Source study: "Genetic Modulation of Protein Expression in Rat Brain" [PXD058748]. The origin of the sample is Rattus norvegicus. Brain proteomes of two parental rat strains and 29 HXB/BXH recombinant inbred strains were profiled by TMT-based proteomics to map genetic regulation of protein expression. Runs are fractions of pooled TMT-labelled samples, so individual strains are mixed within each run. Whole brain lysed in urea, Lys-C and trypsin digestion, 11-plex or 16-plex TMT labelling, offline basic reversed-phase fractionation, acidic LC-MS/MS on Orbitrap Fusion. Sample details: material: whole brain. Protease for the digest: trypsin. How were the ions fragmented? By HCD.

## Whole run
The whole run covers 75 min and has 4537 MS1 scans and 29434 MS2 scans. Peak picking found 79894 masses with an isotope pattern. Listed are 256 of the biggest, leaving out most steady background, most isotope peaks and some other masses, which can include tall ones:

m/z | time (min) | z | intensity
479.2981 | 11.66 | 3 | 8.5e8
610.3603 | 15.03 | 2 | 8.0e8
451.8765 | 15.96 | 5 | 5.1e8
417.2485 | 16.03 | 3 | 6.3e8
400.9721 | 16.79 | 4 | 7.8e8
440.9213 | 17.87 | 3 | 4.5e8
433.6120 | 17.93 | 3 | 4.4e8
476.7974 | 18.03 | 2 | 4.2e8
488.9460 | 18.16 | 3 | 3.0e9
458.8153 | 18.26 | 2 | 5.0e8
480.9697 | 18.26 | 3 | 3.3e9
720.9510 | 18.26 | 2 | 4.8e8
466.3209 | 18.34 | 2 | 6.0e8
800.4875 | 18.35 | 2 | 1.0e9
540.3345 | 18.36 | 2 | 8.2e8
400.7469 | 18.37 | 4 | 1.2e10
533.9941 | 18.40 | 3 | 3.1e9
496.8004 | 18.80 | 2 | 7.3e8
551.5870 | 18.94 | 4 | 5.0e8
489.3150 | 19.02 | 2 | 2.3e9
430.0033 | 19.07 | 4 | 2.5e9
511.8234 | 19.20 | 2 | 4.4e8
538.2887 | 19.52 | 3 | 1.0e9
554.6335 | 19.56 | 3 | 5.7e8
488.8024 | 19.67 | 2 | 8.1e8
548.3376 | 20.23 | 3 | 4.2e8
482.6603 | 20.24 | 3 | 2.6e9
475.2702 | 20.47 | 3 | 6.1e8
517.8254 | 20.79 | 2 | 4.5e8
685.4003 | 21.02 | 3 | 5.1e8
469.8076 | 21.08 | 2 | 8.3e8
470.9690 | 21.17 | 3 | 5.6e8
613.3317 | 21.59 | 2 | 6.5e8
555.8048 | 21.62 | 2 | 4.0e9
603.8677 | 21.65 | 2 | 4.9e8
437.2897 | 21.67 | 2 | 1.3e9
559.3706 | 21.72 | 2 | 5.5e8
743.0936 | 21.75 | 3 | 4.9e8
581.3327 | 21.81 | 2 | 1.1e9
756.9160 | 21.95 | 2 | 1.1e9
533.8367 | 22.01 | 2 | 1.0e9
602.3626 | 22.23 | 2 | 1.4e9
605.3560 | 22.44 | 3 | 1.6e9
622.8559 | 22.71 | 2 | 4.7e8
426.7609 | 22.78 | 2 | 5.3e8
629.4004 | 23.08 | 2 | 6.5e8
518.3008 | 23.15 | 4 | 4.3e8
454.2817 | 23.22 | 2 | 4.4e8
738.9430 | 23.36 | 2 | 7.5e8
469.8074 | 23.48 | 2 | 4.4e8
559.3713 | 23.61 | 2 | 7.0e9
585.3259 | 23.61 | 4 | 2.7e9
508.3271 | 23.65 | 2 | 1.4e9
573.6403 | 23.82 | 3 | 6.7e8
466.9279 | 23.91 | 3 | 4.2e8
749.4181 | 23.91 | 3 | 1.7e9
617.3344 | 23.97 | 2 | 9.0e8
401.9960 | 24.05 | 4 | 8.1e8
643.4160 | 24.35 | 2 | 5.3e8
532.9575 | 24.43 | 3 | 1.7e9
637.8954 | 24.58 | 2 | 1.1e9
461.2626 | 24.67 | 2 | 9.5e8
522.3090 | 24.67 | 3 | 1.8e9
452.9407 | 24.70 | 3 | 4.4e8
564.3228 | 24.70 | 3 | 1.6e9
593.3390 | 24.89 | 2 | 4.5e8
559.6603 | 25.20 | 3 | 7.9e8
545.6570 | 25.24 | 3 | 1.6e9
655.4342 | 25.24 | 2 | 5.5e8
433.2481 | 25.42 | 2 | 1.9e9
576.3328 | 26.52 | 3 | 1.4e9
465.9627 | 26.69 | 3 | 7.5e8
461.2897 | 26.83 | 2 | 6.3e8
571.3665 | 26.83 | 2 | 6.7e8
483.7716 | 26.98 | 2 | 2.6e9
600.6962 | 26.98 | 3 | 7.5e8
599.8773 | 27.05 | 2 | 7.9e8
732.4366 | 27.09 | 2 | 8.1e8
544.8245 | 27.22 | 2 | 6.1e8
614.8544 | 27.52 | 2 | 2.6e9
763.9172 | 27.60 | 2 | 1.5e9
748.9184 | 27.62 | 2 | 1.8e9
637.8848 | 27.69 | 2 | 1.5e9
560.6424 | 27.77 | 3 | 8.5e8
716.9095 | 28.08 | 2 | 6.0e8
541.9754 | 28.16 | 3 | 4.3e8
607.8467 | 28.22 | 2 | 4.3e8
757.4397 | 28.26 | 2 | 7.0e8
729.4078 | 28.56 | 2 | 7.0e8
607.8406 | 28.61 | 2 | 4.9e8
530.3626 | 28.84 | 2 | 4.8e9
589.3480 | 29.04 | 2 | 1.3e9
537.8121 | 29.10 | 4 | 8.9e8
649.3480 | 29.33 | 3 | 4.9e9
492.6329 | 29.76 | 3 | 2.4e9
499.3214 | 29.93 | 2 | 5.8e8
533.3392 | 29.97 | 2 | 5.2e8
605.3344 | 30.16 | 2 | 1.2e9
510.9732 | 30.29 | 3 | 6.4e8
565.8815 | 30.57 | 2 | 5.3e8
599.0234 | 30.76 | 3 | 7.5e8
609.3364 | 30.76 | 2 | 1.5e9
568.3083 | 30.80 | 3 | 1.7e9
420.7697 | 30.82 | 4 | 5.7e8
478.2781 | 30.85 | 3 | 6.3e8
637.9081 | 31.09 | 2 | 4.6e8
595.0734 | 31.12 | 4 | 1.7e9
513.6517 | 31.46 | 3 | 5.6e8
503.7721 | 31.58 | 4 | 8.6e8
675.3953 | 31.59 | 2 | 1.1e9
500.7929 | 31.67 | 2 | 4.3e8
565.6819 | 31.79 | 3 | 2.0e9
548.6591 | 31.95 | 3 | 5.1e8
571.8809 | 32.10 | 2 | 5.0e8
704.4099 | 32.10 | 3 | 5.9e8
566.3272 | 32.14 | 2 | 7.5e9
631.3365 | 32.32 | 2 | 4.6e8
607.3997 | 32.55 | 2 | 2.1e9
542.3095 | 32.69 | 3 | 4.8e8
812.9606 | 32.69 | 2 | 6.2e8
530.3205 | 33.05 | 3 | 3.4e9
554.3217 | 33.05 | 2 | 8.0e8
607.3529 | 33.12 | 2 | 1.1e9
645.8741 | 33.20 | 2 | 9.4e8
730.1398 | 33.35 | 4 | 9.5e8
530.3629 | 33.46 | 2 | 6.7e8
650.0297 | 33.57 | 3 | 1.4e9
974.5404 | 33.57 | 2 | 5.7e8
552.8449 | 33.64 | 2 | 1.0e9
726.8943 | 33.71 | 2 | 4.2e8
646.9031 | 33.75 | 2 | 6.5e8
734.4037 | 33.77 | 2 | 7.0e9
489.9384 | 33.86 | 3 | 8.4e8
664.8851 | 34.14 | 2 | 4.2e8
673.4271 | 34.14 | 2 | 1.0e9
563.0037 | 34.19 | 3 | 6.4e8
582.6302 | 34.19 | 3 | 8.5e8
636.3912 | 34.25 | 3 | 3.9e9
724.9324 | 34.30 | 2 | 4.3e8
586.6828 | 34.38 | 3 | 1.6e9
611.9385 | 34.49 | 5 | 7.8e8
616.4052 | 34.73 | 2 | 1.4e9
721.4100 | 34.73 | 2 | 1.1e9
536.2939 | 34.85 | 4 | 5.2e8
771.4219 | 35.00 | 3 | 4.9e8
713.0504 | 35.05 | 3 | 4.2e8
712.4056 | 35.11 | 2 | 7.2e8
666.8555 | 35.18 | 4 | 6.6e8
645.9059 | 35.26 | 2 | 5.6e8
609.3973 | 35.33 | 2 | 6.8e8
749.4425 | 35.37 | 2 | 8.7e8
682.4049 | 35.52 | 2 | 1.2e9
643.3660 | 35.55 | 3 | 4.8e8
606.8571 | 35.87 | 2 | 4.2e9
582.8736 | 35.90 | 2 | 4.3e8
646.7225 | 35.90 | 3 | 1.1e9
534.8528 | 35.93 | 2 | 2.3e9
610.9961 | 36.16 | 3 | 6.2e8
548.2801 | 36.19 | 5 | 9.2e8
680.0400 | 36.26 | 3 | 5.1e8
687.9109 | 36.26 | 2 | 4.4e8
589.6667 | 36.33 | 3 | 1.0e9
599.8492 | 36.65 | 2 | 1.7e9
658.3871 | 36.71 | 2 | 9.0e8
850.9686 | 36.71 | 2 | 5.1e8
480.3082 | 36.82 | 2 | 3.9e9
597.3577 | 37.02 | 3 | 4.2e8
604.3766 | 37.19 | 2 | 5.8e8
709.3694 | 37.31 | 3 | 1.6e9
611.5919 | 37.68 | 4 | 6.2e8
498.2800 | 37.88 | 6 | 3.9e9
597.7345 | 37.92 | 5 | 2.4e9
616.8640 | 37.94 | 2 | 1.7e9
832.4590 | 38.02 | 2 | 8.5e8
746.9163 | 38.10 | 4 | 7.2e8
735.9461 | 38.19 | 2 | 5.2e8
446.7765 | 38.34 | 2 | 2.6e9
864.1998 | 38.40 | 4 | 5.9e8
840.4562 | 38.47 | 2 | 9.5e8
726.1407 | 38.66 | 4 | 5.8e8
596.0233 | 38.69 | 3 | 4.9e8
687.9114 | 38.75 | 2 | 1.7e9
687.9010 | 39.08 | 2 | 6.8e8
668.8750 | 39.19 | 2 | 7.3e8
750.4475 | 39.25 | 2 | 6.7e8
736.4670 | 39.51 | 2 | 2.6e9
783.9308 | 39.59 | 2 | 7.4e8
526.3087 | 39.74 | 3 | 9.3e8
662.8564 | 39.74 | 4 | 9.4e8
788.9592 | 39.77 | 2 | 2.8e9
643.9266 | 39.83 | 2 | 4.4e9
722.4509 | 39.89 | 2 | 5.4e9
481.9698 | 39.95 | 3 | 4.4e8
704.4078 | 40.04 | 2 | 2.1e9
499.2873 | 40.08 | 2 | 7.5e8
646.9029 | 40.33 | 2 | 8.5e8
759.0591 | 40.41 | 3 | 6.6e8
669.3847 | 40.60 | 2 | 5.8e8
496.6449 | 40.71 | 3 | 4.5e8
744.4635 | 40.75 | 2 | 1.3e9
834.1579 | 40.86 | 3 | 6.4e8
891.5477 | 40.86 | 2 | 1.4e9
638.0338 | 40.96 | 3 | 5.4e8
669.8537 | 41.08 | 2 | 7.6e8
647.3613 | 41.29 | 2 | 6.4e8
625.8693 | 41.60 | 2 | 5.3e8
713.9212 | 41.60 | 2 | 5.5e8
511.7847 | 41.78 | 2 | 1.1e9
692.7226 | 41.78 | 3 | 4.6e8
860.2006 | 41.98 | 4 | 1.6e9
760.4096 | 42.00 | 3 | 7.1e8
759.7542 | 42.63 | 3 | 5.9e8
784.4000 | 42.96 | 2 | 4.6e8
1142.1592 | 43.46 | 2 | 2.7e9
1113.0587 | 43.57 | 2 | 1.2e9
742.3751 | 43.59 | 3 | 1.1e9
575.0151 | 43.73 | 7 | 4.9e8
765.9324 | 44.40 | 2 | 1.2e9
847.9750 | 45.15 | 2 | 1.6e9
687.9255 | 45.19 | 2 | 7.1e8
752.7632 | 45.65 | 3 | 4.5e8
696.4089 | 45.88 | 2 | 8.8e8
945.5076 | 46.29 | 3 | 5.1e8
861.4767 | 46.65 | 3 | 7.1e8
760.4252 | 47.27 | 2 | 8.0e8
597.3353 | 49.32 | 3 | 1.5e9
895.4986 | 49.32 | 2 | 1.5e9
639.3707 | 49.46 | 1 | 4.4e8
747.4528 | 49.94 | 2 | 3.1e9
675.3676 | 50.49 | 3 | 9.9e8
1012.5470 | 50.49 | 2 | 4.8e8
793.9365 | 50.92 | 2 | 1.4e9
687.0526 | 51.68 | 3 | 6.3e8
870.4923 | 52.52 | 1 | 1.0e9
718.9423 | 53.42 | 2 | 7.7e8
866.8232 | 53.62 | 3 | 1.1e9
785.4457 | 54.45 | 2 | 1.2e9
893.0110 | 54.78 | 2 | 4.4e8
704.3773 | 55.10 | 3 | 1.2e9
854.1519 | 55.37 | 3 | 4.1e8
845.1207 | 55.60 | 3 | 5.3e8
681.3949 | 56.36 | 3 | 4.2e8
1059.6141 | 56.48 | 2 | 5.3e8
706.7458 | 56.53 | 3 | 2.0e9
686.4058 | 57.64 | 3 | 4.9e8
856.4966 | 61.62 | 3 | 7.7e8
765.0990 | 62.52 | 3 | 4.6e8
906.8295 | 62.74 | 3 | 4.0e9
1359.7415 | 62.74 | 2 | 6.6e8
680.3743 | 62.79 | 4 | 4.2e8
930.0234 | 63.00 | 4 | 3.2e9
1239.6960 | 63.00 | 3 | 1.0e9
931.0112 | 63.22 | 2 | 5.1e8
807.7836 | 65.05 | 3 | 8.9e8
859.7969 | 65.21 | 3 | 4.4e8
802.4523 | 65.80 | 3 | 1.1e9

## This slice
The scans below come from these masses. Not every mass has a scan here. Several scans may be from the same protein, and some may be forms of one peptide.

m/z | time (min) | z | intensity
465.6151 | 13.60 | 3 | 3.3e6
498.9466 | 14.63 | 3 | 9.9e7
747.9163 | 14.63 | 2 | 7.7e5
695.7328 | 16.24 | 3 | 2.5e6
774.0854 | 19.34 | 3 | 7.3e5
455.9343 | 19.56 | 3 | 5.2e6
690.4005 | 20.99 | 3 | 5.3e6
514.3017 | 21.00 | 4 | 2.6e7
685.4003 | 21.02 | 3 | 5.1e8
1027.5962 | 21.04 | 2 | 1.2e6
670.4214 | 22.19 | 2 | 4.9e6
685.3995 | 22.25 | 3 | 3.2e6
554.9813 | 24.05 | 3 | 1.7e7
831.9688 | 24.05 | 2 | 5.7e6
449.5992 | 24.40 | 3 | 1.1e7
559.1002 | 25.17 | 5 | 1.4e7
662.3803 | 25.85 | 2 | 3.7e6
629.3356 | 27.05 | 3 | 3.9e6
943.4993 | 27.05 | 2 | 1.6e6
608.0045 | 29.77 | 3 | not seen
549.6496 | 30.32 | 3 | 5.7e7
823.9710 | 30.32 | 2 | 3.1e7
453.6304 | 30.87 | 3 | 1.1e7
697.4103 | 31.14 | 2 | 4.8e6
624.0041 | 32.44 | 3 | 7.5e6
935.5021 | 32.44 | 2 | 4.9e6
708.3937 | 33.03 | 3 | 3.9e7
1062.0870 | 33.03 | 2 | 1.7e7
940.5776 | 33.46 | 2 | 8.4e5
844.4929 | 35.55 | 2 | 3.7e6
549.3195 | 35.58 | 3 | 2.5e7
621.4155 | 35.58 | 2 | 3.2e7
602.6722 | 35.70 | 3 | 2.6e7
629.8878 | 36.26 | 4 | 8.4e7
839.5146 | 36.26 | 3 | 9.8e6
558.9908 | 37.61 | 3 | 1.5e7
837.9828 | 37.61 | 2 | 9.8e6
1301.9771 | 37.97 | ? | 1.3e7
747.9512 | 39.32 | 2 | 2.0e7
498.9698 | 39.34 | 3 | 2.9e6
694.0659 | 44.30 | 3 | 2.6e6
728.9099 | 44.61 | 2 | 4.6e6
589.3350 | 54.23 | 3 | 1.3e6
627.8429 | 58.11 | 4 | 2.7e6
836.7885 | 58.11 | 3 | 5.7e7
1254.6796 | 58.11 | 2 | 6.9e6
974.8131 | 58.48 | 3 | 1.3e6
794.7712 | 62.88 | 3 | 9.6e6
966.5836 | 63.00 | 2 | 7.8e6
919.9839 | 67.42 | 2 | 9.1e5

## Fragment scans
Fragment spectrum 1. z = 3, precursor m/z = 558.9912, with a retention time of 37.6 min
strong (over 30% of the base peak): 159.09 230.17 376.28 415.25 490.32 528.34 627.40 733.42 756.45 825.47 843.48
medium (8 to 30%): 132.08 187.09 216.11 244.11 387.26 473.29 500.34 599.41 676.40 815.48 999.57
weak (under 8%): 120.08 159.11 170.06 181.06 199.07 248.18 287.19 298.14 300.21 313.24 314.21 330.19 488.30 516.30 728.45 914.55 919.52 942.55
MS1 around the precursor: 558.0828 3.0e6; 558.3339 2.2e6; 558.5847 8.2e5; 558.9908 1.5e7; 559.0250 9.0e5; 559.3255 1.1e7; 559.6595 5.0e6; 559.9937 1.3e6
Ranking:
1. (+229.16)-GQLVESVGWNK(+229.16), probability 99%
From: Vacuolar protein sorting-associated protein 18 homolog (Vps18, F7F0E9)
Ion assignments:
159.09: imm W
216.11: GW-CO internal
230.17: cleaved tag
244.11: GW internal
287.19: b1
330.19: y3-NH3 2+
376.28: y1
387.26: a2
415.25: b2
473.29: y2-NH3
490.32: y2
500.34: a3
528.34: b3
599.41: a4
627.40: b4
676.40: y3
728.45: a5
733.42: y4
756.45: b5
815.48: a6
825.47: b6-H2O
843.48: b6
914.55: a7
919.52: y6
942.55: b7
999.57: b8

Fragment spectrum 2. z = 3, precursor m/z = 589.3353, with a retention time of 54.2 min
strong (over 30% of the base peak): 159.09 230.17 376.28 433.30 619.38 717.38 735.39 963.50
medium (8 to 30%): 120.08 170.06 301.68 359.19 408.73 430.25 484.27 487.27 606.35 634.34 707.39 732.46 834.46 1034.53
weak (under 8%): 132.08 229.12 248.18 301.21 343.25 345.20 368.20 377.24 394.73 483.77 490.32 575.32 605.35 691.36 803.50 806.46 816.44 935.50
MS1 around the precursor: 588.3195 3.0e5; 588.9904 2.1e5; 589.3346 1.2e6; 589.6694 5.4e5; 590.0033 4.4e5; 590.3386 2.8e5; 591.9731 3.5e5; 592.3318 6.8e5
Ranking:
1. (+229.16)-AEGFTVEALWGK(+229.16), probability 99%
From: Glucose-fructose oxidoreductase domain-containing protein 2 (Gfod2, F7EU20)
Ion assignments:
120.08: imm F
159.09: imm W
229.12: VE internal
230.17: cleaved tag
301.21: b1
301.68: y3-NH3 2+
376.28: y1
430.25: b2
433.30: y2
487.27: b3
606.35: a4
619.38: y3
634.34: b4
707.39: a5
717.38: b5-H2O
732.46: y4
735.39: b5
803.50: y5
806.46: a6
816.44: b6-H2O
834.46: b6
935.50: a7
963.50: b7
1034.53: b8

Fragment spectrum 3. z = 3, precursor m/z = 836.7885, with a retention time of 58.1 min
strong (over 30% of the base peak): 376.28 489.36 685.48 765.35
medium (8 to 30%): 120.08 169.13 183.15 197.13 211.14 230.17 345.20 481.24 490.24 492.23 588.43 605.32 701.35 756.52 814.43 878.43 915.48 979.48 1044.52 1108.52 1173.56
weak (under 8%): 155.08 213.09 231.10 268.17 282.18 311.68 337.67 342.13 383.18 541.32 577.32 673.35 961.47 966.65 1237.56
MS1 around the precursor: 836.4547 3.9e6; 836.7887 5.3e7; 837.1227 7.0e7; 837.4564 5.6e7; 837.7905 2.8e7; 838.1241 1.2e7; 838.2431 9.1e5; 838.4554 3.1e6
Ranking:
1. (+229.16)-DM(+15.99)LC(+57.02)ITEETFGPLAPVIK(+229.16), probability 99%
From: Succinate-semialdehyde dehydrogenase, mitochondrial (Aldh5a1, A0ABK0LYL6)
Ion assignments:
120.08: imm F
155.08: GP internal
169.13: PV-CO internal
183.15: PL-CO internal
197.13: PV internal
211.14: PL internal
213.09: TE-H2O internal
230.17: cleaved tag
231.10: TE internal
268.17: GPL internal
282.18: PLA internal
345.20: b1
376.28: y1
489.36: y2
492.23: b2
541.32: b3-CH4SO
577.32: a3
588.43: y3
605.32: b3
685.48: y4
701.35: b4-CH4SO
756.52: y5
765.35: b4
814.43: b5-CH4SO
878.43: b5
915.48: b6-CH4SO
961.47: b6-H2O
966.65: y7
979.48: b6
1044.52: b7-CH4SO
1108.52: b7
1173.56: b8-CH4SO
1237.56: b8

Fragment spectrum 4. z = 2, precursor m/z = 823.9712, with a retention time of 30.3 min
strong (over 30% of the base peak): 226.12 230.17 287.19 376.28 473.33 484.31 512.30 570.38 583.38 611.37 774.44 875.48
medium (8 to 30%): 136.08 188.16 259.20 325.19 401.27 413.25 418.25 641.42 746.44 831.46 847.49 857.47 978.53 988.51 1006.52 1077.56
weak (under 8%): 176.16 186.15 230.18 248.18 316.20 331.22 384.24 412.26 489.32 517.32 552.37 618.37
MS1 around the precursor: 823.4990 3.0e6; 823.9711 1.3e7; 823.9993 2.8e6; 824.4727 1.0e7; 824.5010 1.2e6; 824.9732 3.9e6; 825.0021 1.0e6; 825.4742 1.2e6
Ranking:
1. (+229.16)-GPQVYTMAPPK(+229.16), probability 99%
From: Ig gamma-2A chain C region (Igg-2a, P20760)
Ion assignments:
136.08: imm Y
226.12: PQ internal
230.17: cleaved tag
259.20: a1
287.19: b1
325.19: PQV internal
376.28: y1
384.24: b2
473.33: y2
484.31: a3
512.30: b3
552.37: y3-H2O
570.38: y3
583.38: a4
611.37: b4
641.42: y4
746.44: a5
774.44: b5
847.49: a6
857.47: b6-H2O
875.48: b6
978.53: a7
988.51: b7-H2O
1006.52: b7
1077.56: b8

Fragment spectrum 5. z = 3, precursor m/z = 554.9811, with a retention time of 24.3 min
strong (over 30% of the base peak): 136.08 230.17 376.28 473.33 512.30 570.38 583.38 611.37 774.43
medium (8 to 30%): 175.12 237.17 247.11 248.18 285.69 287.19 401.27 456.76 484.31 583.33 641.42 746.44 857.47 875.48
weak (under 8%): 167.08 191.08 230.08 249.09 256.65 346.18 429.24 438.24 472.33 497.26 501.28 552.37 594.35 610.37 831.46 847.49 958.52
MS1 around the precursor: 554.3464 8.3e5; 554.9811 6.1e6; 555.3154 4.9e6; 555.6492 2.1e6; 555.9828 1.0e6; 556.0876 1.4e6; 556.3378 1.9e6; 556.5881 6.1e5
Against scan 4, this peptide measures about 15.99 Da heavier. Recurring here: scan 4's b3, b4, b5, b6, y1, y2, y3 and y4.
Ranking:
1. (+229.16)-GPQVYTM(+15.99)APPK(+229.16), probability 99%
From: Ig gamma-2A chain C region (Igg-2a, P20760)
Ion assignments:
136.08: imm Y
230.17: cleaved tag
237.17: y2 2+
249.09: TM(+15.99) internal
285.69: y3 2+
287.19: b1
376.28: y1
473.33: y2
484.31: a3
512.30: b3
552.37: y3-H2O
570.38: y3
583.38: a4
594.35: b4-NH3
611.37: b4
641.42: y4
746.44: a5
774.43: b5
847.49: a6
857.47: b6-H2O
875.48: b6
958.52: b7-CH4SO

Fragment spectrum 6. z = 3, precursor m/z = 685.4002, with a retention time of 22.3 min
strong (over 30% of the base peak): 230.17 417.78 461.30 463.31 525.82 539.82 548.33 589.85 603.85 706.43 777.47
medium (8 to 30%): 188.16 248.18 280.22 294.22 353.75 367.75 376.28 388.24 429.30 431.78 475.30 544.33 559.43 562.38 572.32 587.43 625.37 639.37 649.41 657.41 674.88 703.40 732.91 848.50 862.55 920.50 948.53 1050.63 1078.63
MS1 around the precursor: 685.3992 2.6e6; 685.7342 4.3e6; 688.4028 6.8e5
Ranking:
1. (+229.16)-K(+229.16)FQSEQAAGSVSK(+229.16), probability 99%
From: Mitochondrial fission 1 protein (Fis1, P84817)
Ion assignments:
230.17: cleaved tag
294.22: b1 2+
367.75: b2 2+
376.28: y1
431.78: b3 2+
463.31: y2
475.30: b4 2+
539.82: b5 2+
559.43: a1
562.38: y3
587.43: b1
603.85: b6 2+
639.37: b7 2+
649.41: y4
674.88: b8 2+
703.40: b9 2+
706.43: y5
777.47: y6
848.50: y7
862.55: b3
1050.63: a5
1078.63: b5

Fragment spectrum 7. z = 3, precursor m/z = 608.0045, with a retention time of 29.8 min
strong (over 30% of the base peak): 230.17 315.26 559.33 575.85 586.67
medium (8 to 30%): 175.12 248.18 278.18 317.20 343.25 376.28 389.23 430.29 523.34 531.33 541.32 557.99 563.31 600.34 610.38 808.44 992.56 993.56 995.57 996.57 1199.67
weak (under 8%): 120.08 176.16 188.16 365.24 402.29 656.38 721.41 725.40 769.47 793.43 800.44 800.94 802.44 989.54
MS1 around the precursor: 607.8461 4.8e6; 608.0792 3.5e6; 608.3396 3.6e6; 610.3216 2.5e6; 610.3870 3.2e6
Ranking:
1. (+229.16)-SLEPLM(+15.99)EMNK(+229.16)R, probability 80%
2. (+229.16)-SLEPLMEM(+15.99)NK(+229.16)R, probability 15%
The site of the modification is ambiguous.
From: Isoform 7 of Disks large homolog 2 (Dlg2, Q63622-7) (or a close relative)
Ion assignments for the first candidate:
175.12: y1
230.17: cleaved tag
317.20: b1
389.23: y4 2+
402.29: a2
430.29: b2
531.33: a3
541.32: b3-H2O
559.33: b3
586.67: p-CH4SO 3+
656.38: b4
769.47: b5
989.54: y6-CH4SO
1199.67: y8-CH4SO

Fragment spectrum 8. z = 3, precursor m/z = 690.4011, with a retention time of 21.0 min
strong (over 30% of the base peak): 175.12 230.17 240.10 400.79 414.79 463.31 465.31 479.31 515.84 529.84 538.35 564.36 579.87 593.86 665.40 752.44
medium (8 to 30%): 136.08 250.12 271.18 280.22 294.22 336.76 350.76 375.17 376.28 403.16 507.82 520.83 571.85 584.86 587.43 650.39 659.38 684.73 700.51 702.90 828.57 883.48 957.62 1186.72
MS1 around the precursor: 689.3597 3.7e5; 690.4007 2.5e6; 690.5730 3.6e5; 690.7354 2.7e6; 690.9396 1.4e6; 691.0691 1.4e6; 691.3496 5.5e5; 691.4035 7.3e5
Ranking:
1. (+229.16)-K(+229.16)LQETQMSTTSK(+229.16), probability 99%
From: Protein CASP (A0ABK0LWE7)
Ion assignments:
230.17: cleaved tag
294.22: b1 2+
350.76: b2 2+
376.28: y1
414.79: b3 2+
463.31: y2
479.31: b4 2+
520.83: b5-H2O 2+
529.84: b5 2+
564.36: y3
584.86: b6-H2O 2+
587.43: b1
593.86: b6 2+
659.38: b7 2+
665.40: y4
684.73: p-NH3 3+
700.51: b2
702.90: b8 2+
752.44: y5
828.57: b3
883.48: y6
957.62: b4
1186.72: b6

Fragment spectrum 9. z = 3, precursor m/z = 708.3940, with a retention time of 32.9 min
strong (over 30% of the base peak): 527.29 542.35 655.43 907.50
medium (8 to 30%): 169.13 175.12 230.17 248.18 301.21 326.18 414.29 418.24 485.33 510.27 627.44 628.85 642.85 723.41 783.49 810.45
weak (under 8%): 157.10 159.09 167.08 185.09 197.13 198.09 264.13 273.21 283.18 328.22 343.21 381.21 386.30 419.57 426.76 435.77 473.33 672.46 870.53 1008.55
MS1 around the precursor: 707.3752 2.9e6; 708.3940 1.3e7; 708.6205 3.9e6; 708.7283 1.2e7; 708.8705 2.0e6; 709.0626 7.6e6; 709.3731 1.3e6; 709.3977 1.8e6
Ranking:
1. (+229.16)-ALAGLQSSSATPSPVPSPAR, probability 99%
From: Caskin-1 (Caskin1, Q8VHK2)
Ion assignments:
157.10: PS-CO internal
167.08: PS-H2O internal
169.13: PV-CO internal
175.12: y1
185.09: PS internal
197.13: PV internal
230.17: cleaved tag
273.21: a1
301.21: b1
326.18: y3-NH3
343.21: y3
381.21: PSPV internal
386.30: a2
414.29: b2
485.33: b3
510.27: y5-NH3
527.29: y5
542.35: b4
627.44: a5
655.43: b5
723.41: y7
783.49: b6
810.45: y8
870.53: b7
907.50: y9
1008.55: y10

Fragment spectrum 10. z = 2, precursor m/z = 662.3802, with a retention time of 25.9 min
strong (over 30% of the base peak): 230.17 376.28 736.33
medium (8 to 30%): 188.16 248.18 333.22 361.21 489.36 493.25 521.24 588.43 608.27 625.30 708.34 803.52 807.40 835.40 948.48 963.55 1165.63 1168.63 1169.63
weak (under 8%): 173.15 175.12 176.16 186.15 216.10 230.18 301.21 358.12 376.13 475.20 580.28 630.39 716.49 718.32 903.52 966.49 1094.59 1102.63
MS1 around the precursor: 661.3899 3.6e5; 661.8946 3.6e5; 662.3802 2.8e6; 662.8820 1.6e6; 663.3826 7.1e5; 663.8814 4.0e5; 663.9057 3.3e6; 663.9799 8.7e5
Ranking:
1. (+229.16)-MC(+57.02)SQVLK(+229.16), probability 99%
From: NACHT and WD repeat domain containing 2 (Nwd2, A0A0G2JZT1)
Ion assignments:
216.10: SQ internal
230.17: cleaved tag
333.22: a1
358.12: C(+57.02)SQ-H2O internal
361.21: b1
376.13: C(+57.02)SQ internal
376.28: y1
475.20: C(+57.02)SQV internal
489.36: y2
493.25: a2
521.24: b2
580.28: a3
588.43: y3
608.27: b3
708.34: a4
716.49: y4
718.32: b4-H2O
736.33: b4
803.52: y5
807.40: a5
835.40: b5
948.48: b6
963.55: y6

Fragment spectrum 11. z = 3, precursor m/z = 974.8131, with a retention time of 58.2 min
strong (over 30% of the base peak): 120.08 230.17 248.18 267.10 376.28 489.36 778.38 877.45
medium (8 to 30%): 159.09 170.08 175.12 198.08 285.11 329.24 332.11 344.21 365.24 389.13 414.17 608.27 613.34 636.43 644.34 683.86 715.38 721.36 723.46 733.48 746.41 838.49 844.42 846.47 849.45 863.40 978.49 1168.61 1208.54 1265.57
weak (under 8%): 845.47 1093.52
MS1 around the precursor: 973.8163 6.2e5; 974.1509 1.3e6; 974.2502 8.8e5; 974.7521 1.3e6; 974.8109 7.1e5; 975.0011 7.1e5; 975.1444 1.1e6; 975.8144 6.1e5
Ranking:
1. (+229.16)-AVEDAEAQGFSGLFAAYTDHPPPFR, probability 55%
2. other, probability 45%
From: Vacuolar protein sorting-associated protein 18 homolog (Vps18, F7F0E9), if the peptide is right
Ion assignments:
120.08: imm F
175.12: y1
230.17: cleaved tag
613.34: y5
644.34: b4
715.38: b5
844.42: b6

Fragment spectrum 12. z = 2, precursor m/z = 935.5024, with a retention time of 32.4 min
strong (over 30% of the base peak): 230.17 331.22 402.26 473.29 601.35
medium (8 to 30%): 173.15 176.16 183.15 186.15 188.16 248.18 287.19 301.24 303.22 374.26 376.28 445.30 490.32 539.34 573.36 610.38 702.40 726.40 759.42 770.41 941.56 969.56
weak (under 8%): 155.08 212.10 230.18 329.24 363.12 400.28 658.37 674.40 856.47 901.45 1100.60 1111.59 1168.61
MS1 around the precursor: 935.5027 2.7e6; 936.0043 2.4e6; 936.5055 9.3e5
Ranking:
1. (+229.16)-TAAQTGPLMC(+57.02)AYK(+229.16), probability 99%
From: Membrane-associated phosphatidylinositol transfer protein 1 (Pitpnm1, Q5U2N3)
Ion assignments:
155.08: GP internal
230.17: cleaved tag
303.22: a1
331.22: b1
363.12: MC(+57.02)A internal
374.26: a2
376.28: y1
402.26: b2
445.30: a3
473.29: b3
539.34: y2
573.36: a4
601.35: b4
610.38: y3
674.40: a5
702.40: b5
759.42: b6
770.41: y4
856.47: b7
901.45: y5
941.56: a8
969.56: b8
1100.60: b9
1111.59: y7
1168.61: y8

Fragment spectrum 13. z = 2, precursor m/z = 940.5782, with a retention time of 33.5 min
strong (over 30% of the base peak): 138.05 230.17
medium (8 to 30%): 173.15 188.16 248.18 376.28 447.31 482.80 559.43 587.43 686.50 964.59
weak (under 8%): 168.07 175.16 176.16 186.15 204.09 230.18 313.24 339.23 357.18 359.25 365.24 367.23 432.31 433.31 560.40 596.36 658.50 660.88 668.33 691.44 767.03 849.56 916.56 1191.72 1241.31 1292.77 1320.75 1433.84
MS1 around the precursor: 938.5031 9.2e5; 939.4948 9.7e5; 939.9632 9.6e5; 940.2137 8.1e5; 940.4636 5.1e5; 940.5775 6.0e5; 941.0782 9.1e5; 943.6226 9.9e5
Ranking:
1. (+229.16)-K(+229.16)VYDLNEIAK(+229.16), probability 99%
From: Ester hydrolase C11orf54 homolog (Q5U2Q3)
Ion assignments:
230.17: cleaved tag
357.18: LNE internal
359.25: y1-NH3
376.28: y1
447.31: y2
559.43: a1
560.40: y3
587.43: b1
596.36: b6 2+
658.50: a2
660.88: b7 2+
686.50: b2
849.56: b3
916.56: y6
964.59: b4
1191.72: b6
1292.77: a7
1320.75: b7
1433.84: b8

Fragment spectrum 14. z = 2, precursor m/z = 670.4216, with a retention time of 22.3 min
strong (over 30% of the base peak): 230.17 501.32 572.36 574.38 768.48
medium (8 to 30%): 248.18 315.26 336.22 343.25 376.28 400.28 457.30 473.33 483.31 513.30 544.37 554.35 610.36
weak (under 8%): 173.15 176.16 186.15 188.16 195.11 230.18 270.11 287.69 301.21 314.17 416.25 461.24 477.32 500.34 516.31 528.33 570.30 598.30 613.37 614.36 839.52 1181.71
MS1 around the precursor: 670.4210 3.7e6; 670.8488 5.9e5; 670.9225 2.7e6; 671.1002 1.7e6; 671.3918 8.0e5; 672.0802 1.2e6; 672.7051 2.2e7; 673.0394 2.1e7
Ranking:
1. (+229.16)-LGTAPPPTK(+229.16), probability 99%
From: Vacuolar protein sorting-associated protein 18 homolog (Vps18, F7F0E9)
Ion assignments:
195.11: PP internal
230.17: cleaved tag
315.26: a1
336.22: y4 2+
343.25: b1
376.28: y1
400.28: b2
473.33: a3
477.32: y2
483.31: b3-H2O
501.32: b3
544.37: a4
554.35: b4-H2O
572.36: b4
574.38: y3
768.48: y5
839.52: y6

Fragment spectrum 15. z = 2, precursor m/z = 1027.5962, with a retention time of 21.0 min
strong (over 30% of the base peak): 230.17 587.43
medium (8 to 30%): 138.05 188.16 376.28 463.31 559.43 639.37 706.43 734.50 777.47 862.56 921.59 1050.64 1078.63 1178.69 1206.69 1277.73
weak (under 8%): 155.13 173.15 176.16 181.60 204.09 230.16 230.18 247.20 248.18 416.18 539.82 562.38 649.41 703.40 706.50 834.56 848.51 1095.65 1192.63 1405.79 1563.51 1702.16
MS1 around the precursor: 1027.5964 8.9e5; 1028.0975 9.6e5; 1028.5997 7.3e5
The same neutral mass as scan 6, at another charge. Recurring here: scan 6's b9 2+, y1, y2, y3, y4, y5, y6 and y7.
Ranking:
1. (+229.16)-K(+229.16)FQSEQAAGSVSK(+229.16), probability 99%
From: Mitochondrial fission 1 protein (Fis1, P84817)
Ion assignments:
230.17: cleaved tag
376.28: y1
416.18: SEQA internal
463.31: y2
559.43: a1
562.38: y3
587.43: b1
639.37: b7 2+
649.41: y4
703.40: b9 2+
706.43: y5
706.50: a2
734.50: b2
777.47: y6
834.56: a3
848.51: y7
862.56: b3
1050.64: a5
1078.63: b5
1178.69: a6
1192.63: y10
1206.69: b6
1277.73: b7
1405.79: b9

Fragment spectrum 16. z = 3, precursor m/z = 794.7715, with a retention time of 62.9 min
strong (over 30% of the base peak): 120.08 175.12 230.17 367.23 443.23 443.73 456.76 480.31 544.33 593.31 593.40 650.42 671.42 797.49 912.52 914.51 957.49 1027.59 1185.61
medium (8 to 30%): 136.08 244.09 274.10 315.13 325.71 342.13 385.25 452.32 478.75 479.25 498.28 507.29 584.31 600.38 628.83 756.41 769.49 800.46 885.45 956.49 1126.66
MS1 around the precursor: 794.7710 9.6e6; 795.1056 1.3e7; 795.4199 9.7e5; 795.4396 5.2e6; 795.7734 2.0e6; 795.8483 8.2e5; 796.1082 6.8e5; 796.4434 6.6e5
Ranking:
1. (+229.16)-HILGFDTGDAVLNEAAQILR, probability 99%
From: RNA transcription, translation and transport factor protein (Rtraf, Q6QI16)
Ion assignments:
120.08: imm F
175.12: y1
230.17: cleaved tag
244.09: NE internal
274.10: DTG internal
315.13: NEA internal
325.71: b4 2+
367.23: b1
452.32: a2
456.76: b6 2+
480.31: b2
498.28: b7-H2O 2+
507.29: b7 2+
584.31: b9-H2O 2+
593.31: b9 2+
593.40: b3
600.38: y5
628.83: b10 2+
650.42: b4
671.42: y6
769.49: a5
797.49: b5
800.46: y7
912.52: b6
914.51: y8
1027.59: y9
1126.66: y10
1185.61: b9

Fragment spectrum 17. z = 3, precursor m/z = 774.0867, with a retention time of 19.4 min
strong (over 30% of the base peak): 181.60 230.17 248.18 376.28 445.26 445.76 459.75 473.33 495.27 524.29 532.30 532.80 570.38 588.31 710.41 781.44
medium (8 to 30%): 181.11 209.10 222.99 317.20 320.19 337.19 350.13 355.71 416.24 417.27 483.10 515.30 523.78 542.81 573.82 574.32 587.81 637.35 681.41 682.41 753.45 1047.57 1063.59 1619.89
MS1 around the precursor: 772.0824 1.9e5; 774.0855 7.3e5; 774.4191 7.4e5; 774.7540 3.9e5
Ranking:
1. (+229.16)-SQPPAAHAGQVYGEQPPK(+229.16), probability 99%
From: Caskin-1 (Caskin1, Q8VHK2)
Ion assignments:
181.11: AH-CO internal
209.10: AH internal
230.17: cleaved tag
317.20: b1
337.19: PPAA internal
350.13: YGE internal
376.28: y1
417.27: a2
445.26: b2
459.75: b7 2+
473.33: y2
495.27: b8 2+
523.78: b9 2+
524.29: y7 2+
570.38: y3
587.81: b10 2+
588.31: b10 2+ iso1
637.35: b11 2+
681.41: y4-NH3
682.41: a5
710.41: b5
753.45: a6
781.44: b6
1047.57: y7

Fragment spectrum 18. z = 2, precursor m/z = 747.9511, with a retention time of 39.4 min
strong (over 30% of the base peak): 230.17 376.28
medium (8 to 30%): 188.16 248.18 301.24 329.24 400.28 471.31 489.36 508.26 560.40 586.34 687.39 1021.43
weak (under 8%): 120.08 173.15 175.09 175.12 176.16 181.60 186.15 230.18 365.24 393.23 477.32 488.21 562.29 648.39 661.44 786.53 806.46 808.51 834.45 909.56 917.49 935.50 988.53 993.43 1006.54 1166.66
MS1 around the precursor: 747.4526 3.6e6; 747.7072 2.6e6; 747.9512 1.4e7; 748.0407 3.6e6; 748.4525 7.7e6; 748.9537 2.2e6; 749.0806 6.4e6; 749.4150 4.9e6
Ranking:
1. (+229.16)-VAADTFTALK(+229.16), probability 99%
From: IQ motif containing GTPase activating protein 1 (Iqgap1, A0A8I6AJK7)
Ion assignments:
120.08: imm F
230.17: cleaved tag
301.24: a1
329.24: b1
376.28: y1
400.28: b2
471.31: b3
489.36: y2
560.40: y3
586.34: b4
661.44: y4
687.39: b5
806.46: a6
808.51: y5
834.45: b6
909.56: y6
917.49: b7-H2O
935.50: b7
988.53: b8-H2O
1006.54: b8
1166.66: y9

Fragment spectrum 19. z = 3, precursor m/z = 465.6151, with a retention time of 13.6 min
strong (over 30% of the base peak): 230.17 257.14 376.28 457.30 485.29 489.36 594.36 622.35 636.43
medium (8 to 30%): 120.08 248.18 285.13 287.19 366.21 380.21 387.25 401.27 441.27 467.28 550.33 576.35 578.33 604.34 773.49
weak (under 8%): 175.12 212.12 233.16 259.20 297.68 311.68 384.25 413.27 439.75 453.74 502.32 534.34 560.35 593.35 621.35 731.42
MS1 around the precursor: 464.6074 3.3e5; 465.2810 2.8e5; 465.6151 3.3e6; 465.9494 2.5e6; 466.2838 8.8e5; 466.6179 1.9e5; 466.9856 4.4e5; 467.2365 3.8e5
Ranking:
1. (+229.16)-GPTHHFIK(+229.16), probability 99%
From: Alpha-1-macroglobulin (A1m, Q63041)
Ion assignments:
120.08: imm F
230.17: cleaved tag
257.14: HF-CO internal
259.20: a1
285.13: HF internal
287.19: b1
311.68: b4 2+
376.28: y1
380.21: b5 2+
384.25: b2
387.25: y4 2+
453.74: b6 2+
457.30: a3
467.28: b3-H2O
485.29: b3
489.36: y2
594.36: a4
604.34: b4-H2O
622.35: b4
636.43: y3
773.49: y4

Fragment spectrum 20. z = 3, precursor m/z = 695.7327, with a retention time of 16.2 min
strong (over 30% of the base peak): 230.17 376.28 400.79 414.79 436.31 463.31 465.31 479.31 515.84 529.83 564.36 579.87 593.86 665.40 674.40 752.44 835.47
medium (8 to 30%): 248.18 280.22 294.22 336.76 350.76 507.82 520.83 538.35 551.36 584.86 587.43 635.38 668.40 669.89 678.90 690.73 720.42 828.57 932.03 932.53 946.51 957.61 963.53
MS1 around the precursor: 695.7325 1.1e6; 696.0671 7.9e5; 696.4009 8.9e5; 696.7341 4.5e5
Against scan 8, this peptide measures about 15.99 Da heavier. The peaks in common include scan 8's b4 2+, b5 2+, b6 2+, y1, y2, y3, y4 and y5.
Ranking:
1. (+229.16)-K(+229.16)LQETQM(+15.99)STTSK(+229.16), probability 99%
From: Protein CASP (A0ABK0LWE7)
Ion assignments:
230.17: cleaved tag
294.22: b1 2+
350.76: b2 2+
376.28: y1
414.79: b3 2+
463.31: y2
479.31: b4 2+
520.83: b5-H2O 2+
529.83: b5 2+
564.36: y3
584.86: b6-H2O 2+
587.43: b1
593.86: b6 2+
665.40: y4
674.40: p-CH4SO 3+
752.44: y5
828.57: b3
835.47: y6-CH4SO
957.61: b4
963.53: y7-CH4SO

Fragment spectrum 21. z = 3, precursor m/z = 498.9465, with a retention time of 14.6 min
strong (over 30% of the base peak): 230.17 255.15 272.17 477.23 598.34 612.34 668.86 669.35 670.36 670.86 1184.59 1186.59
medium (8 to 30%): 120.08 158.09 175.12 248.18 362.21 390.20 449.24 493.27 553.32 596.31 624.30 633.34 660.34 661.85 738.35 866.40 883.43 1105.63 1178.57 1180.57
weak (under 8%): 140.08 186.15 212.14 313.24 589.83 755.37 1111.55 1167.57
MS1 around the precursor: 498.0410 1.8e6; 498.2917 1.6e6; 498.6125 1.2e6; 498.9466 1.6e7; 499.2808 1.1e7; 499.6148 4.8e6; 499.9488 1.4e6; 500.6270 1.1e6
Ranking:
1. (+229.16)-C(+57.02)SFNQK(+229.16)PR, probability 99%
From: FXYD domain-containing ion transport regulator 6 (Fxyd6, Q91XV6)
Ion assignments:
120.08: imm F
158.09: y1-NH3
175.12: y1
230.17: cleaved tag
255.15: y2-NH3
272.17: y2
362.21: a1
390.20: b1
449.24: a2
477.23: b2
493.27: p-NH3 3+
553.32: y7 2+
596.31: a3
612.34: b6 2+
624.30: b3
738.35: b4
866.40: b5
1105.63: y7

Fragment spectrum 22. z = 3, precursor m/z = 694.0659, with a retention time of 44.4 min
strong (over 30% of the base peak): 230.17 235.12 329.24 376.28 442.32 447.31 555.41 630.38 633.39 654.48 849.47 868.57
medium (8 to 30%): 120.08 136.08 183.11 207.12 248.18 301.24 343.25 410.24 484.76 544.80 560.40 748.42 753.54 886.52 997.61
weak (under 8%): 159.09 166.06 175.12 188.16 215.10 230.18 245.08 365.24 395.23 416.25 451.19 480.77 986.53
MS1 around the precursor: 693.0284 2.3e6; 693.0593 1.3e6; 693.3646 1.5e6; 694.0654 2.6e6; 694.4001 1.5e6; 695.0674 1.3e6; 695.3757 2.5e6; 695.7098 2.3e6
Ranking:
1. (+229.16)-VLLVVDEPHTDWAK(+229.16), probability 99%
From: Synapsin-2 (Syn2, Q63537)
Ion assignments:
159.09: imm W
207.12: PH-CO internal
215.10: VD internal
230.17: cleaved tag
235.12: PH internal
245.08: DE internal
301.24: a1
329.24: b1
376.28: y1
442.32: b2
447.31: y2
451.19: PHTD internal
484.76: y6-H2O 2+
555.41: b3
633.39: y3
654.48: b4
748.42: y4
753.54: b5
849.47: y5
868.57: b6
986.53: y6
997.61: b7

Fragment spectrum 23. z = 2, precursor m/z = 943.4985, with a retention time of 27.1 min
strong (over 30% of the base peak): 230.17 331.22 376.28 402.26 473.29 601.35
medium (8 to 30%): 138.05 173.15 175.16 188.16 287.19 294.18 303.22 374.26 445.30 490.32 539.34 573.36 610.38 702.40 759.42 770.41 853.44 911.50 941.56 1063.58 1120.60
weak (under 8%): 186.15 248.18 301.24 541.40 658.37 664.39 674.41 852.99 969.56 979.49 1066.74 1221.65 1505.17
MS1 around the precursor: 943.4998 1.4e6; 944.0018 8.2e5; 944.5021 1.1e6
Compared with scan 12, this peptide measures about 15.99 Da heavier. The peaks in common include that scan's b4, b5, b6, b8, y1, y2, y3 and y4.
Ranking:
1. (+229.16)-TAAQTGPLM(+15.99)C(+57.02)AYK(+229.16), probability 99%
From: Membrane-associated phosphatidylinositol transfer protein 1 (Pitpnm1, Q5U2N3)
Ion assignments:
230.17: cleaved tag
303.22: a1
331.22: b1
374.26: a2
376.28: y1
402.26: b2
445.30: a3
473.29: b3
539.34: y2
573.36: a4
601.35: b4
610.38: y3
674.41: a5
702.40: b5
759.42: b6
770.41: y4
853.44: y5-CH4SO
911.50: p-CH4SO 2+
941.56: a8
969.56: b8
1063.58: y7-CH4SO
1120.60: y8-CH4SO
1221.65: y9-CH4SO

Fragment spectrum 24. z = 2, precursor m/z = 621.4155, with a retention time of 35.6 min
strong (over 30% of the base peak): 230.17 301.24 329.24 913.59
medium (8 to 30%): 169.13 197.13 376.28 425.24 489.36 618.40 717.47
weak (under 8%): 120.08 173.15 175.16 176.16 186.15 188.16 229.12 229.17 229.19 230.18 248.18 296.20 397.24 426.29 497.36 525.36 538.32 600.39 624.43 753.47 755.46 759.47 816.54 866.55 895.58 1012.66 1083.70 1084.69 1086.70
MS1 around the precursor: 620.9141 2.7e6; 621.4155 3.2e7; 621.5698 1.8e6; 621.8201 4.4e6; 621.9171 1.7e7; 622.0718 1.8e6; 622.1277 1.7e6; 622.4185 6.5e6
Ranking:
1. (+229.16)-VPVVEIK(+229.16), probability 99%
From: Vacuolar protein sorting 13 homolog C (Vps13c, A0A8I5ZMR7)
Ion assignments:
169.13: PV-CO internal
197.13: PV internal
229.12: VE internal
230.17: cleaved tag
296.20: PVV internal
301.24: a1
329.24: b1
376.28: y1
425.24: PVVE internal
426.29: b2
489.36: y2
497.36: a3
525.36: b3
538.32: PVVEI internal
600.39: y3-H2O
618.40: y3
624.43: b4
717.47: y4
753.47: b5
816.54: y5
866.55: b6
895.58: y6-H2O
913.59: y6

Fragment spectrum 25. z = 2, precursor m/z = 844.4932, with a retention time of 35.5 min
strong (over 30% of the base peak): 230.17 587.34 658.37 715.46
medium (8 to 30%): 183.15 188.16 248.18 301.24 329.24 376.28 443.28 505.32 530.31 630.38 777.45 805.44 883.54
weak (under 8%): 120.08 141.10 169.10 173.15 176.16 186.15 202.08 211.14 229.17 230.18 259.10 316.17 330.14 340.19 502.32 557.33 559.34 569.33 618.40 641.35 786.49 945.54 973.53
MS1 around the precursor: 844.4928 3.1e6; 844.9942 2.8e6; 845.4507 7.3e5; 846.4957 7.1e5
Ranking:
1. (+229.16)-VNSGAFPAPIEK(+229.16), probability 99%
From: Ig gamma-2A chain C region (Igg-2a, P20760)
Ion assignments:
120.08: imm F
141.10: PA-CO internal
169.10: PA internal
183.15: PI-CO internal
202.08: NS internal
211.14: PI internal
230.17: cleaved tag
259.10: NSG internal
301.24: a1
316.17: AFP internal
329.24: b1
330.14: NSGA internal
340.19: PIE internal
376.28: y1
443.28: b2
502.32: a3
505.32: y2
530.31: b3
559.34: a4
569.33: b4-H2O
587.34: b4
618.40: y3
630.38: a5
641.35: b5-NH3
658.37: b5
715.46: y4
777.45: a6
786.49: y5
805.44: b6
883.54: y6
945.54: a8
973.53: b8

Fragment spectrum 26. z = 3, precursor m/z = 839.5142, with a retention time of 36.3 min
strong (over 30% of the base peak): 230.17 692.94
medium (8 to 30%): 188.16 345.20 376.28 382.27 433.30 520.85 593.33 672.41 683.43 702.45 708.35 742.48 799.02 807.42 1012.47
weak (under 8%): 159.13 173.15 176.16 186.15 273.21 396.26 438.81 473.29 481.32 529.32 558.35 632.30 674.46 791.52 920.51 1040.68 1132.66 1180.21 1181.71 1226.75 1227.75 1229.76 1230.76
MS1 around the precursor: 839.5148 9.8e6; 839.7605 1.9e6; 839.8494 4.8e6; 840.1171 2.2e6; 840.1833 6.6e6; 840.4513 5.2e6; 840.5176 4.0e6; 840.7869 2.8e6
Ranking:
1. (+229.16)-DK(+229.16)PLK(+229.16)DVIIVDC(+57.02)GK(+229.16), probability 99%
From: Peptidyl-prolyl cis-trans isomerase B (Ppib, P24368)
Ion assignments:
230.17: cleaved tag
345.20: b1
376.28: y1
433.30: y2
593.33: y3
674.46: a2
683.43: PLK(+229.16)D internal
692.94: b6 2+
702.45: b2
708.35: y4
742.48: b7 2+
799.02: b8 2+
807.42: y5
920.51: y6
1132.66: y8

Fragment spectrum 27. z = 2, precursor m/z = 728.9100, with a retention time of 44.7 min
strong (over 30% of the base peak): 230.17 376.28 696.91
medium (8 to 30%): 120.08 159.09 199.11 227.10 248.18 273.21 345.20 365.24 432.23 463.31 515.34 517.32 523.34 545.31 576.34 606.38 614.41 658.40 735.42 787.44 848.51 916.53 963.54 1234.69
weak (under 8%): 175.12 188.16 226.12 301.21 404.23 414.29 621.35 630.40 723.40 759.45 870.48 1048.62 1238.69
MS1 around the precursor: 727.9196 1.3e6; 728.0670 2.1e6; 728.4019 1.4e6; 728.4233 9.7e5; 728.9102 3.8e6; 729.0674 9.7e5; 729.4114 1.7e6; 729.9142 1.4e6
Ranking:
1. (+229.16)-DSLLEM(+15.99)FK(+229.16), probability 99%
From: threonine--tRNA ligase (Tars3, A0A8I6AAW1)
Ion assignments:
120.08: imm F
230.17: cleaved tag
345.20: b1
376.28: y1
404.23: a2
432.23: b2
517.32: a3
523.34: y2
545.31: b3
606.38: y3-CH4SO
630.40: a4
658.40: b4
696.91: p-CH4SO 2+
735.42: y4-CH4SO
759.45: a5
787.44: b5
848.51: y5-CH4SO
870.48: b6-CH4SO
1048.62: y7-CH4SO

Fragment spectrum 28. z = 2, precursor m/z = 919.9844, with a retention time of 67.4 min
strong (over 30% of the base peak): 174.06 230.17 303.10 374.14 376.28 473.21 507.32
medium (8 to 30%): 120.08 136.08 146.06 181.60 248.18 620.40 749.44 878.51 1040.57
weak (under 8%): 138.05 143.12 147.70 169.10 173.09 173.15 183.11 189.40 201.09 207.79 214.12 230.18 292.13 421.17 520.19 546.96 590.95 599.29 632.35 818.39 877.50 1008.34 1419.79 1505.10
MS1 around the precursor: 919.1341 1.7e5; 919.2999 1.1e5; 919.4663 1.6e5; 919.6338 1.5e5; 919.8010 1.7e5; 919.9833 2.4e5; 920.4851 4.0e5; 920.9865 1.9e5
Ranking:
1. (+42.01)-MEAVVNLYQELMK(+229.16), probability 99%
From: Elongation of very long chain fatty acids protein 1 (Elovl1, A0A1B0GWP1)
Ion assignments:
136.08: imm Y
146.06: a1
173.09: EA-CO internal
174.06: b1
201.09: EA internal
214.12: VN internal
230.17: cleaved tag
292.13: YQ internal
303.10: b2
374.14: b3
376.28: y1
421.17: YQE internal
473.21: b4
507.32: y2
620.40: y3
749.44: y4
877.50: y5
1040.57: y6

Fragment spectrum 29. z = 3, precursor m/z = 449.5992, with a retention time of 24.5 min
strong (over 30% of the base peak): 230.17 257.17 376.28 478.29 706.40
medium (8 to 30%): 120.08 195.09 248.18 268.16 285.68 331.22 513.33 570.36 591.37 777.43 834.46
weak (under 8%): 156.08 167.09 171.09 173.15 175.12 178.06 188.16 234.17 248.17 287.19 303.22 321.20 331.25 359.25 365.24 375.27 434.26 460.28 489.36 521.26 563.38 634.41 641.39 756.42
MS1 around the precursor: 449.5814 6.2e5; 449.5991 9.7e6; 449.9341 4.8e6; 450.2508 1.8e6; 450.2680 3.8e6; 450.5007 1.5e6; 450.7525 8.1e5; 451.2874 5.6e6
Ranking:
1. (+229.16)-TFLDAGHK(+229.16), probability 99%
From: Protein disulfide-isomerase A3 (Pdia3, P11598)
Ion assignments:
120.08: imm F
167.09: GH-CO internal
195.09: GH internal
230.17: cleaved tag
257.17: y2 2+
285.68: y3 2+
303.22: a1
321.20: y4 2+
331.22: b1
359.25: y1-NH3
376.28: y1
460.28: b2-H2O
478.29: b2
513.33: y2
563.38: a3
570.36: y3
591.37: b3
641.39: y4
706.40: b4
756.42: y5
777.43: b5
834.46: b6

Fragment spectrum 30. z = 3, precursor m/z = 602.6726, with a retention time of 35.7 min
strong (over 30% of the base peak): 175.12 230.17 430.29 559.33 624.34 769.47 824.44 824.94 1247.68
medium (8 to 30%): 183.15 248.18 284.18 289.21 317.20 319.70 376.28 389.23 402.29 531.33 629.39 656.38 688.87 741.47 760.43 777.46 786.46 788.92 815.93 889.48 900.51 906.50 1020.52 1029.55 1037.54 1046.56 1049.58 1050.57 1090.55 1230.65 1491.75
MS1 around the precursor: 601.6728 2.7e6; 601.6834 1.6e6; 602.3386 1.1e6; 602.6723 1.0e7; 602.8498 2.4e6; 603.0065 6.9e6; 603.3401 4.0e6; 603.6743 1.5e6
Ranking:
1. (+229.16)-SLEPLMEMNK(+229.16)R, probability 99%
From: Isoform 7 of Disks large homolog 2 (Dlg2, Q63622-7) (or a close relative)
Ion assignments:
175.12: y1
230.17: cleaved tag
289.21: a1
317.20: b1
389.23: y4 2+
402.29: a2
430.29: b2
531.33: a3
559.33: b3
624.34: y8 2+
629.39: y3-NH3
656.38: b4
688.87: y9 2+
741.47: a5
760.43: y4-NH3
769.47: b5
777.46: y4
889.48: y5-NH3
900.51: b6
906.50: y5
1020.52: y6-NH3
1029.55: b7
1037.54: y6
1230.65: y8-NH3
1247.68: y8

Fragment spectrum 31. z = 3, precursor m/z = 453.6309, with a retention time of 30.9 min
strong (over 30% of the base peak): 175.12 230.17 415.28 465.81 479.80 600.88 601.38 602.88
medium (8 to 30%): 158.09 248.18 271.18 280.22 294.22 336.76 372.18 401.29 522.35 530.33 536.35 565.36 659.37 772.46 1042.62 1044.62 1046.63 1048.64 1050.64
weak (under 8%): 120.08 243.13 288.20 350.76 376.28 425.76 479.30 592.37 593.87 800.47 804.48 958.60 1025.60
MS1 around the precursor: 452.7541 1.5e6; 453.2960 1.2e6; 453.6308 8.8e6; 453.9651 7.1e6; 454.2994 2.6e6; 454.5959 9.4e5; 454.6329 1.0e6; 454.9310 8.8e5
Ranking:
1. (+229.16)-K(+229.16)LEELIR, probability 75%
2. (+229.16)-K(+229.16)LEEIIR, probability 10%
3. (+229.16)-K(+229.16)LEEILR, probability 10%
The I/L forms fit the peaks equally well.
From: SKI2 subunit of superkiller complex (Skic2, A0ABK0KVJ4)
Ion assignments for the first candidate:
158.09: y1-NH3
175.12: y1
230.17: cleaved tag
243.13: LE internal
271.18: y2-NH3
288.20: y2
294.22: b1 2+
350.76: b2 2+
372.18: LEE internal
401.29: y3
415.28: b3 2+
479.80: b4 2+
530.33: y4
536.35: b5 2+
659.37: y5
772.46: y6
958.60: b4

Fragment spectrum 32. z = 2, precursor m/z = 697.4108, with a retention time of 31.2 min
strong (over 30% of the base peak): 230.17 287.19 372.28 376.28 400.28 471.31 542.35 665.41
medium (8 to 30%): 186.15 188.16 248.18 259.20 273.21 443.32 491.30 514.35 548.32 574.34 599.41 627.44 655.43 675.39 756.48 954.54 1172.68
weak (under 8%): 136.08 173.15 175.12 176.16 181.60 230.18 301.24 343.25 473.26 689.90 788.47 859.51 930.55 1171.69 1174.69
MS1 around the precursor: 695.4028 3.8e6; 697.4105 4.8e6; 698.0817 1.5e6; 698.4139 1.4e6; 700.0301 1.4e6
Ranking:
1. (+229.16)-GLAAITM(+15.99)DK(+229.16), probability 99%
From: Vacuolar protein sorting 13 homolog C (Vps13c, A0A8I5ZMR7)
Ion assignments:
230.17: cleaved tag
259.20: a1
287.19: b1
372.28: a2
376.28: y1
400.28: b2
443.32: a3
471.31: b3
491.30: y2
514.35: a4
542.35: b4
574.34: y3-CH4SO
627.44: a5
655.43: b5
665.41: p-CH4SO 2+
675.39: y4-CH4SO
756.48: b6
788.47: y5-CH4SO
859.51: y6-CH4SO
930.55: y7-CH4SO
954.54: b8-CH4SO

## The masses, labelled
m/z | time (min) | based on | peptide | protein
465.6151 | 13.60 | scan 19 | (+229.16)-GPTHHFIK(+229.16) | A1m
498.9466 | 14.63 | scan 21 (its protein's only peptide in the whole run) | (+229.16)-C(+57.02)SFNQK(+229.16)PR | Fxyd6 (rests on one peptide)
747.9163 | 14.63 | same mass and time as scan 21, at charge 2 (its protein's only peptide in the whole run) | (+229.16)-C(+57.02)SFNQK(+229.16)PR | Fxyd6 (rests on one peptide)
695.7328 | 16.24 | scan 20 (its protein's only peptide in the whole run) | (+229.16)-K(+229.16)LQETQM(+15.99)STTSK(+229.16) | Protein CASP (A0ABK0LWE7) (rests on one peptide)
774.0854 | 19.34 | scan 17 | (+229.16)-SQPPAAHAGQVYGEQPPK(+229.16) | Caskin1
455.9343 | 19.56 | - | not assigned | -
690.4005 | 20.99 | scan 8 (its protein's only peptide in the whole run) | (+229.16)-K(+229.16)LQETQMSTTSK(+229.16) | Protein CASP (A0ABK0LWE7) (rests on one peptide)
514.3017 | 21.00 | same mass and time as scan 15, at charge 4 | (+229.16)-K(+229.16)FQSEQAAGSVSK(+229.16) | Fis1
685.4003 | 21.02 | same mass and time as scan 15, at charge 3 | (+229.16)-K(+229.16)FQSEQAAGSVSK(+229.16) | Fis1
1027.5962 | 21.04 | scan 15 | (+229.16)-K(+229.16)FQSEQAAGSVSK(+229.16) | Fis1
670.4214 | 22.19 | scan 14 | (+229.16)-LGTAPPPTK(+229.16) | Vps18
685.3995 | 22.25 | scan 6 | (+229.16)-K(+229.16)FQSEQAAGSVSK(+229.16) | Fis1
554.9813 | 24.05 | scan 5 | (+229.16)-GPQVYTM(+15.99)APPK(+229.16) | Igg-2a
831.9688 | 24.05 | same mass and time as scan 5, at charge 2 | (+229.16)-GPQVYTM(+15.99)APPK(+229.16) | Igg-2a
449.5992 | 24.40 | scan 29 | (+229.16)-TFLDAGHK(+229.16) | Pdia3
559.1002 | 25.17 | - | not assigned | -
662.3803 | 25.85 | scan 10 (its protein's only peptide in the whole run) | (+229.16)-MC(+57.02)SQVLK(+229.16) | Nwd2 (rests on one peptide)
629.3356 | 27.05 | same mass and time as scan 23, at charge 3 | (+229.16)-TAAQTGPLM(+15.99)C(+57.02)AYK(+229.16) | Pitpnm1
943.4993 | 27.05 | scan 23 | (+229.16)-TAAQTGPLM(+15.99)C(+57.02)AYK(+229.16) | Pitpnm1
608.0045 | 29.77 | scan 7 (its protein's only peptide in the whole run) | (+229.16)-SLEPLM(+15.99)EMNK(+229.16)R (site uncertain) | Dlg2 (or a close relative) (rests on one peptide)
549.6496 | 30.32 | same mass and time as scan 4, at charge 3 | (+229.16)-GPQVYTMAPPK(+229.16) | Igg-2a
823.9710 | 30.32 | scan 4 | (+229.16)-GPQVYTMAPPK(+229.16) | Igg-2a
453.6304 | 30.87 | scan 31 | (+229.16)-K(+229.16)LEELIR (I or L uncertain) | Skic2
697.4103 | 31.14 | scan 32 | (+229.16)-GLAAITM(+15.99)DK(+229.16) | Vps13c
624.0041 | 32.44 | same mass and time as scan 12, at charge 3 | (+229.16)-TAAQTGPLMC(+57.02)AYK(+229.16) | Pitpnm1
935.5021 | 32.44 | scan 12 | (+229.16)-TAAQTGPLMC(+57.02)AYK(+229.16) | Pitpnm1
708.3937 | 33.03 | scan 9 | (+229.16)-ALAGLQSSSATPSPVPSPAR | Caskin1
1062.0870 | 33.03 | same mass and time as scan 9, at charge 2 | (+229.16)-ALAGLQSSSATPSPVPSPAR | Caskin1
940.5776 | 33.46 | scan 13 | (+229.16)-K(+229.16)VYDLNEIAK(+229.16) | Ester hydrolase C11orf54 homolog (Q5U2Q3)
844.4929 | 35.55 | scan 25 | (+229.16)-VNSGAFPAPIEK(+229.16) | Igg-2a
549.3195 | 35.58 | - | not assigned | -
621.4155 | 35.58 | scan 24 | (+229.16)-VPVVEIK(+229.16) | Vps13c
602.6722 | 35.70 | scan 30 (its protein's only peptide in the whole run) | (+229.16)-SLEPLMEMNK(+229.16)R | Dlg2 (or a close relative) (rests on one peptide)
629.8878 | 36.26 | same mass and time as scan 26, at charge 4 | (+229.16)-DK(+229.16)PLK(+229.16)DVIIVDC(+57.02)GK(+229.16) | Ppib
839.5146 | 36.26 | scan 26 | (+229.16)-DK(+229.16)PLK(+229.16)DVIIVDC(+57.02)GK(+229.16) | Ppib
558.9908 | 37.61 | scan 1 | (+229.16)-GQLVESVGWNK(+229.16) | Vps18
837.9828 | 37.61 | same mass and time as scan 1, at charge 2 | (+229.16)-GQLVESVGWNK(+229.16) | Vps18
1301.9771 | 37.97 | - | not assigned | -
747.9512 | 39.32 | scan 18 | (+229.16)-VAADTFTALK(+229.16) | Iqgap1
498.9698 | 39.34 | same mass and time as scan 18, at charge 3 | (+229.16)-VAADTFTALK(+229.16) | Iqgap1
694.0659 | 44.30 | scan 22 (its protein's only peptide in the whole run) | (+229.16)-VLLVVDEPHTDWAK(+229.16) | Syn2 (rests on one peptide)
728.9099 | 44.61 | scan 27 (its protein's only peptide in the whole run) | (+229.16)-DSLLEM(+15.99)FK(+229.16) | Tars3 (rests on one peptide)
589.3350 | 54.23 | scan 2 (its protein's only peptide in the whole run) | (+229.16)-AEGFTVEALWGK(+229.16) | Gfod2 (rests on one peptide)
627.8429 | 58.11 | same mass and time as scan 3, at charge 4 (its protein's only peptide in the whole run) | (+229.16)-DM(+15.99)LC(+57.02)ITEETFGPLAPVIK(+229.16) | Aldh5a1 (rests on one peptide)
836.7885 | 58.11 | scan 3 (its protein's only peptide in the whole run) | (+229.16)-DM(+15.99)LC(+57.02)ITEETFGPLAPVIK(+229.16) | Aldh5a1 (rests on one peptide)
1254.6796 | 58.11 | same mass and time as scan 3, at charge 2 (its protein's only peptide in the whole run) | (+229.16)-DM(+15.99)LC(+57.02)ITEETFGPLAPVIK(+229.16) | Aldh5a1 (rests on one peptide)
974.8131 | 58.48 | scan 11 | (+229.16)-AVEDAEAQGFSGLFAAYTDHPPPFR (uncertain) | Vps18, if the peptide is right
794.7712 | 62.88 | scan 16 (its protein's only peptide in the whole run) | (+229.16)-HILGFDTGDAVLNEAAQILR | Rtraf (rests on one peptide)
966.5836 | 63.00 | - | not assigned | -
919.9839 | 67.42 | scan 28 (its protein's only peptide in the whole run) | (+42.01)-MEAVVNLYQELMK(+229.16) | Elovl1 (rests on one peptide)

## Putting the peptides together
- Scans 1 and 14: 2 peptides of Vacuolar protein sorting-associated protein 18 homolog (Vps18, F7F0E9). These scans cover residues 139-149 and 902-910 of its 973 residues. Scan 11 may belong here too.
- Scans 4, 5 and 25: 2 peptides of Ig gamma-2A chain C region (Igg-2a, P20760). These scans cover residues 198-209 and 220-230 of its 322 residues.
- Scans 9 and 17: 2 peptides of Caskin-1 (Caskin1, Q8VHK2). These scans cover residues 446-463 and 1287-1306 of its 1430 residues.
- Scans 24 and 32: 2 peptides of Vacuolar protein sorting 13 homolog C (Vps13c, A0A8I5ZMR7). These scans cover residues 1314-1320 and 3460-3468 of its 3718 residues.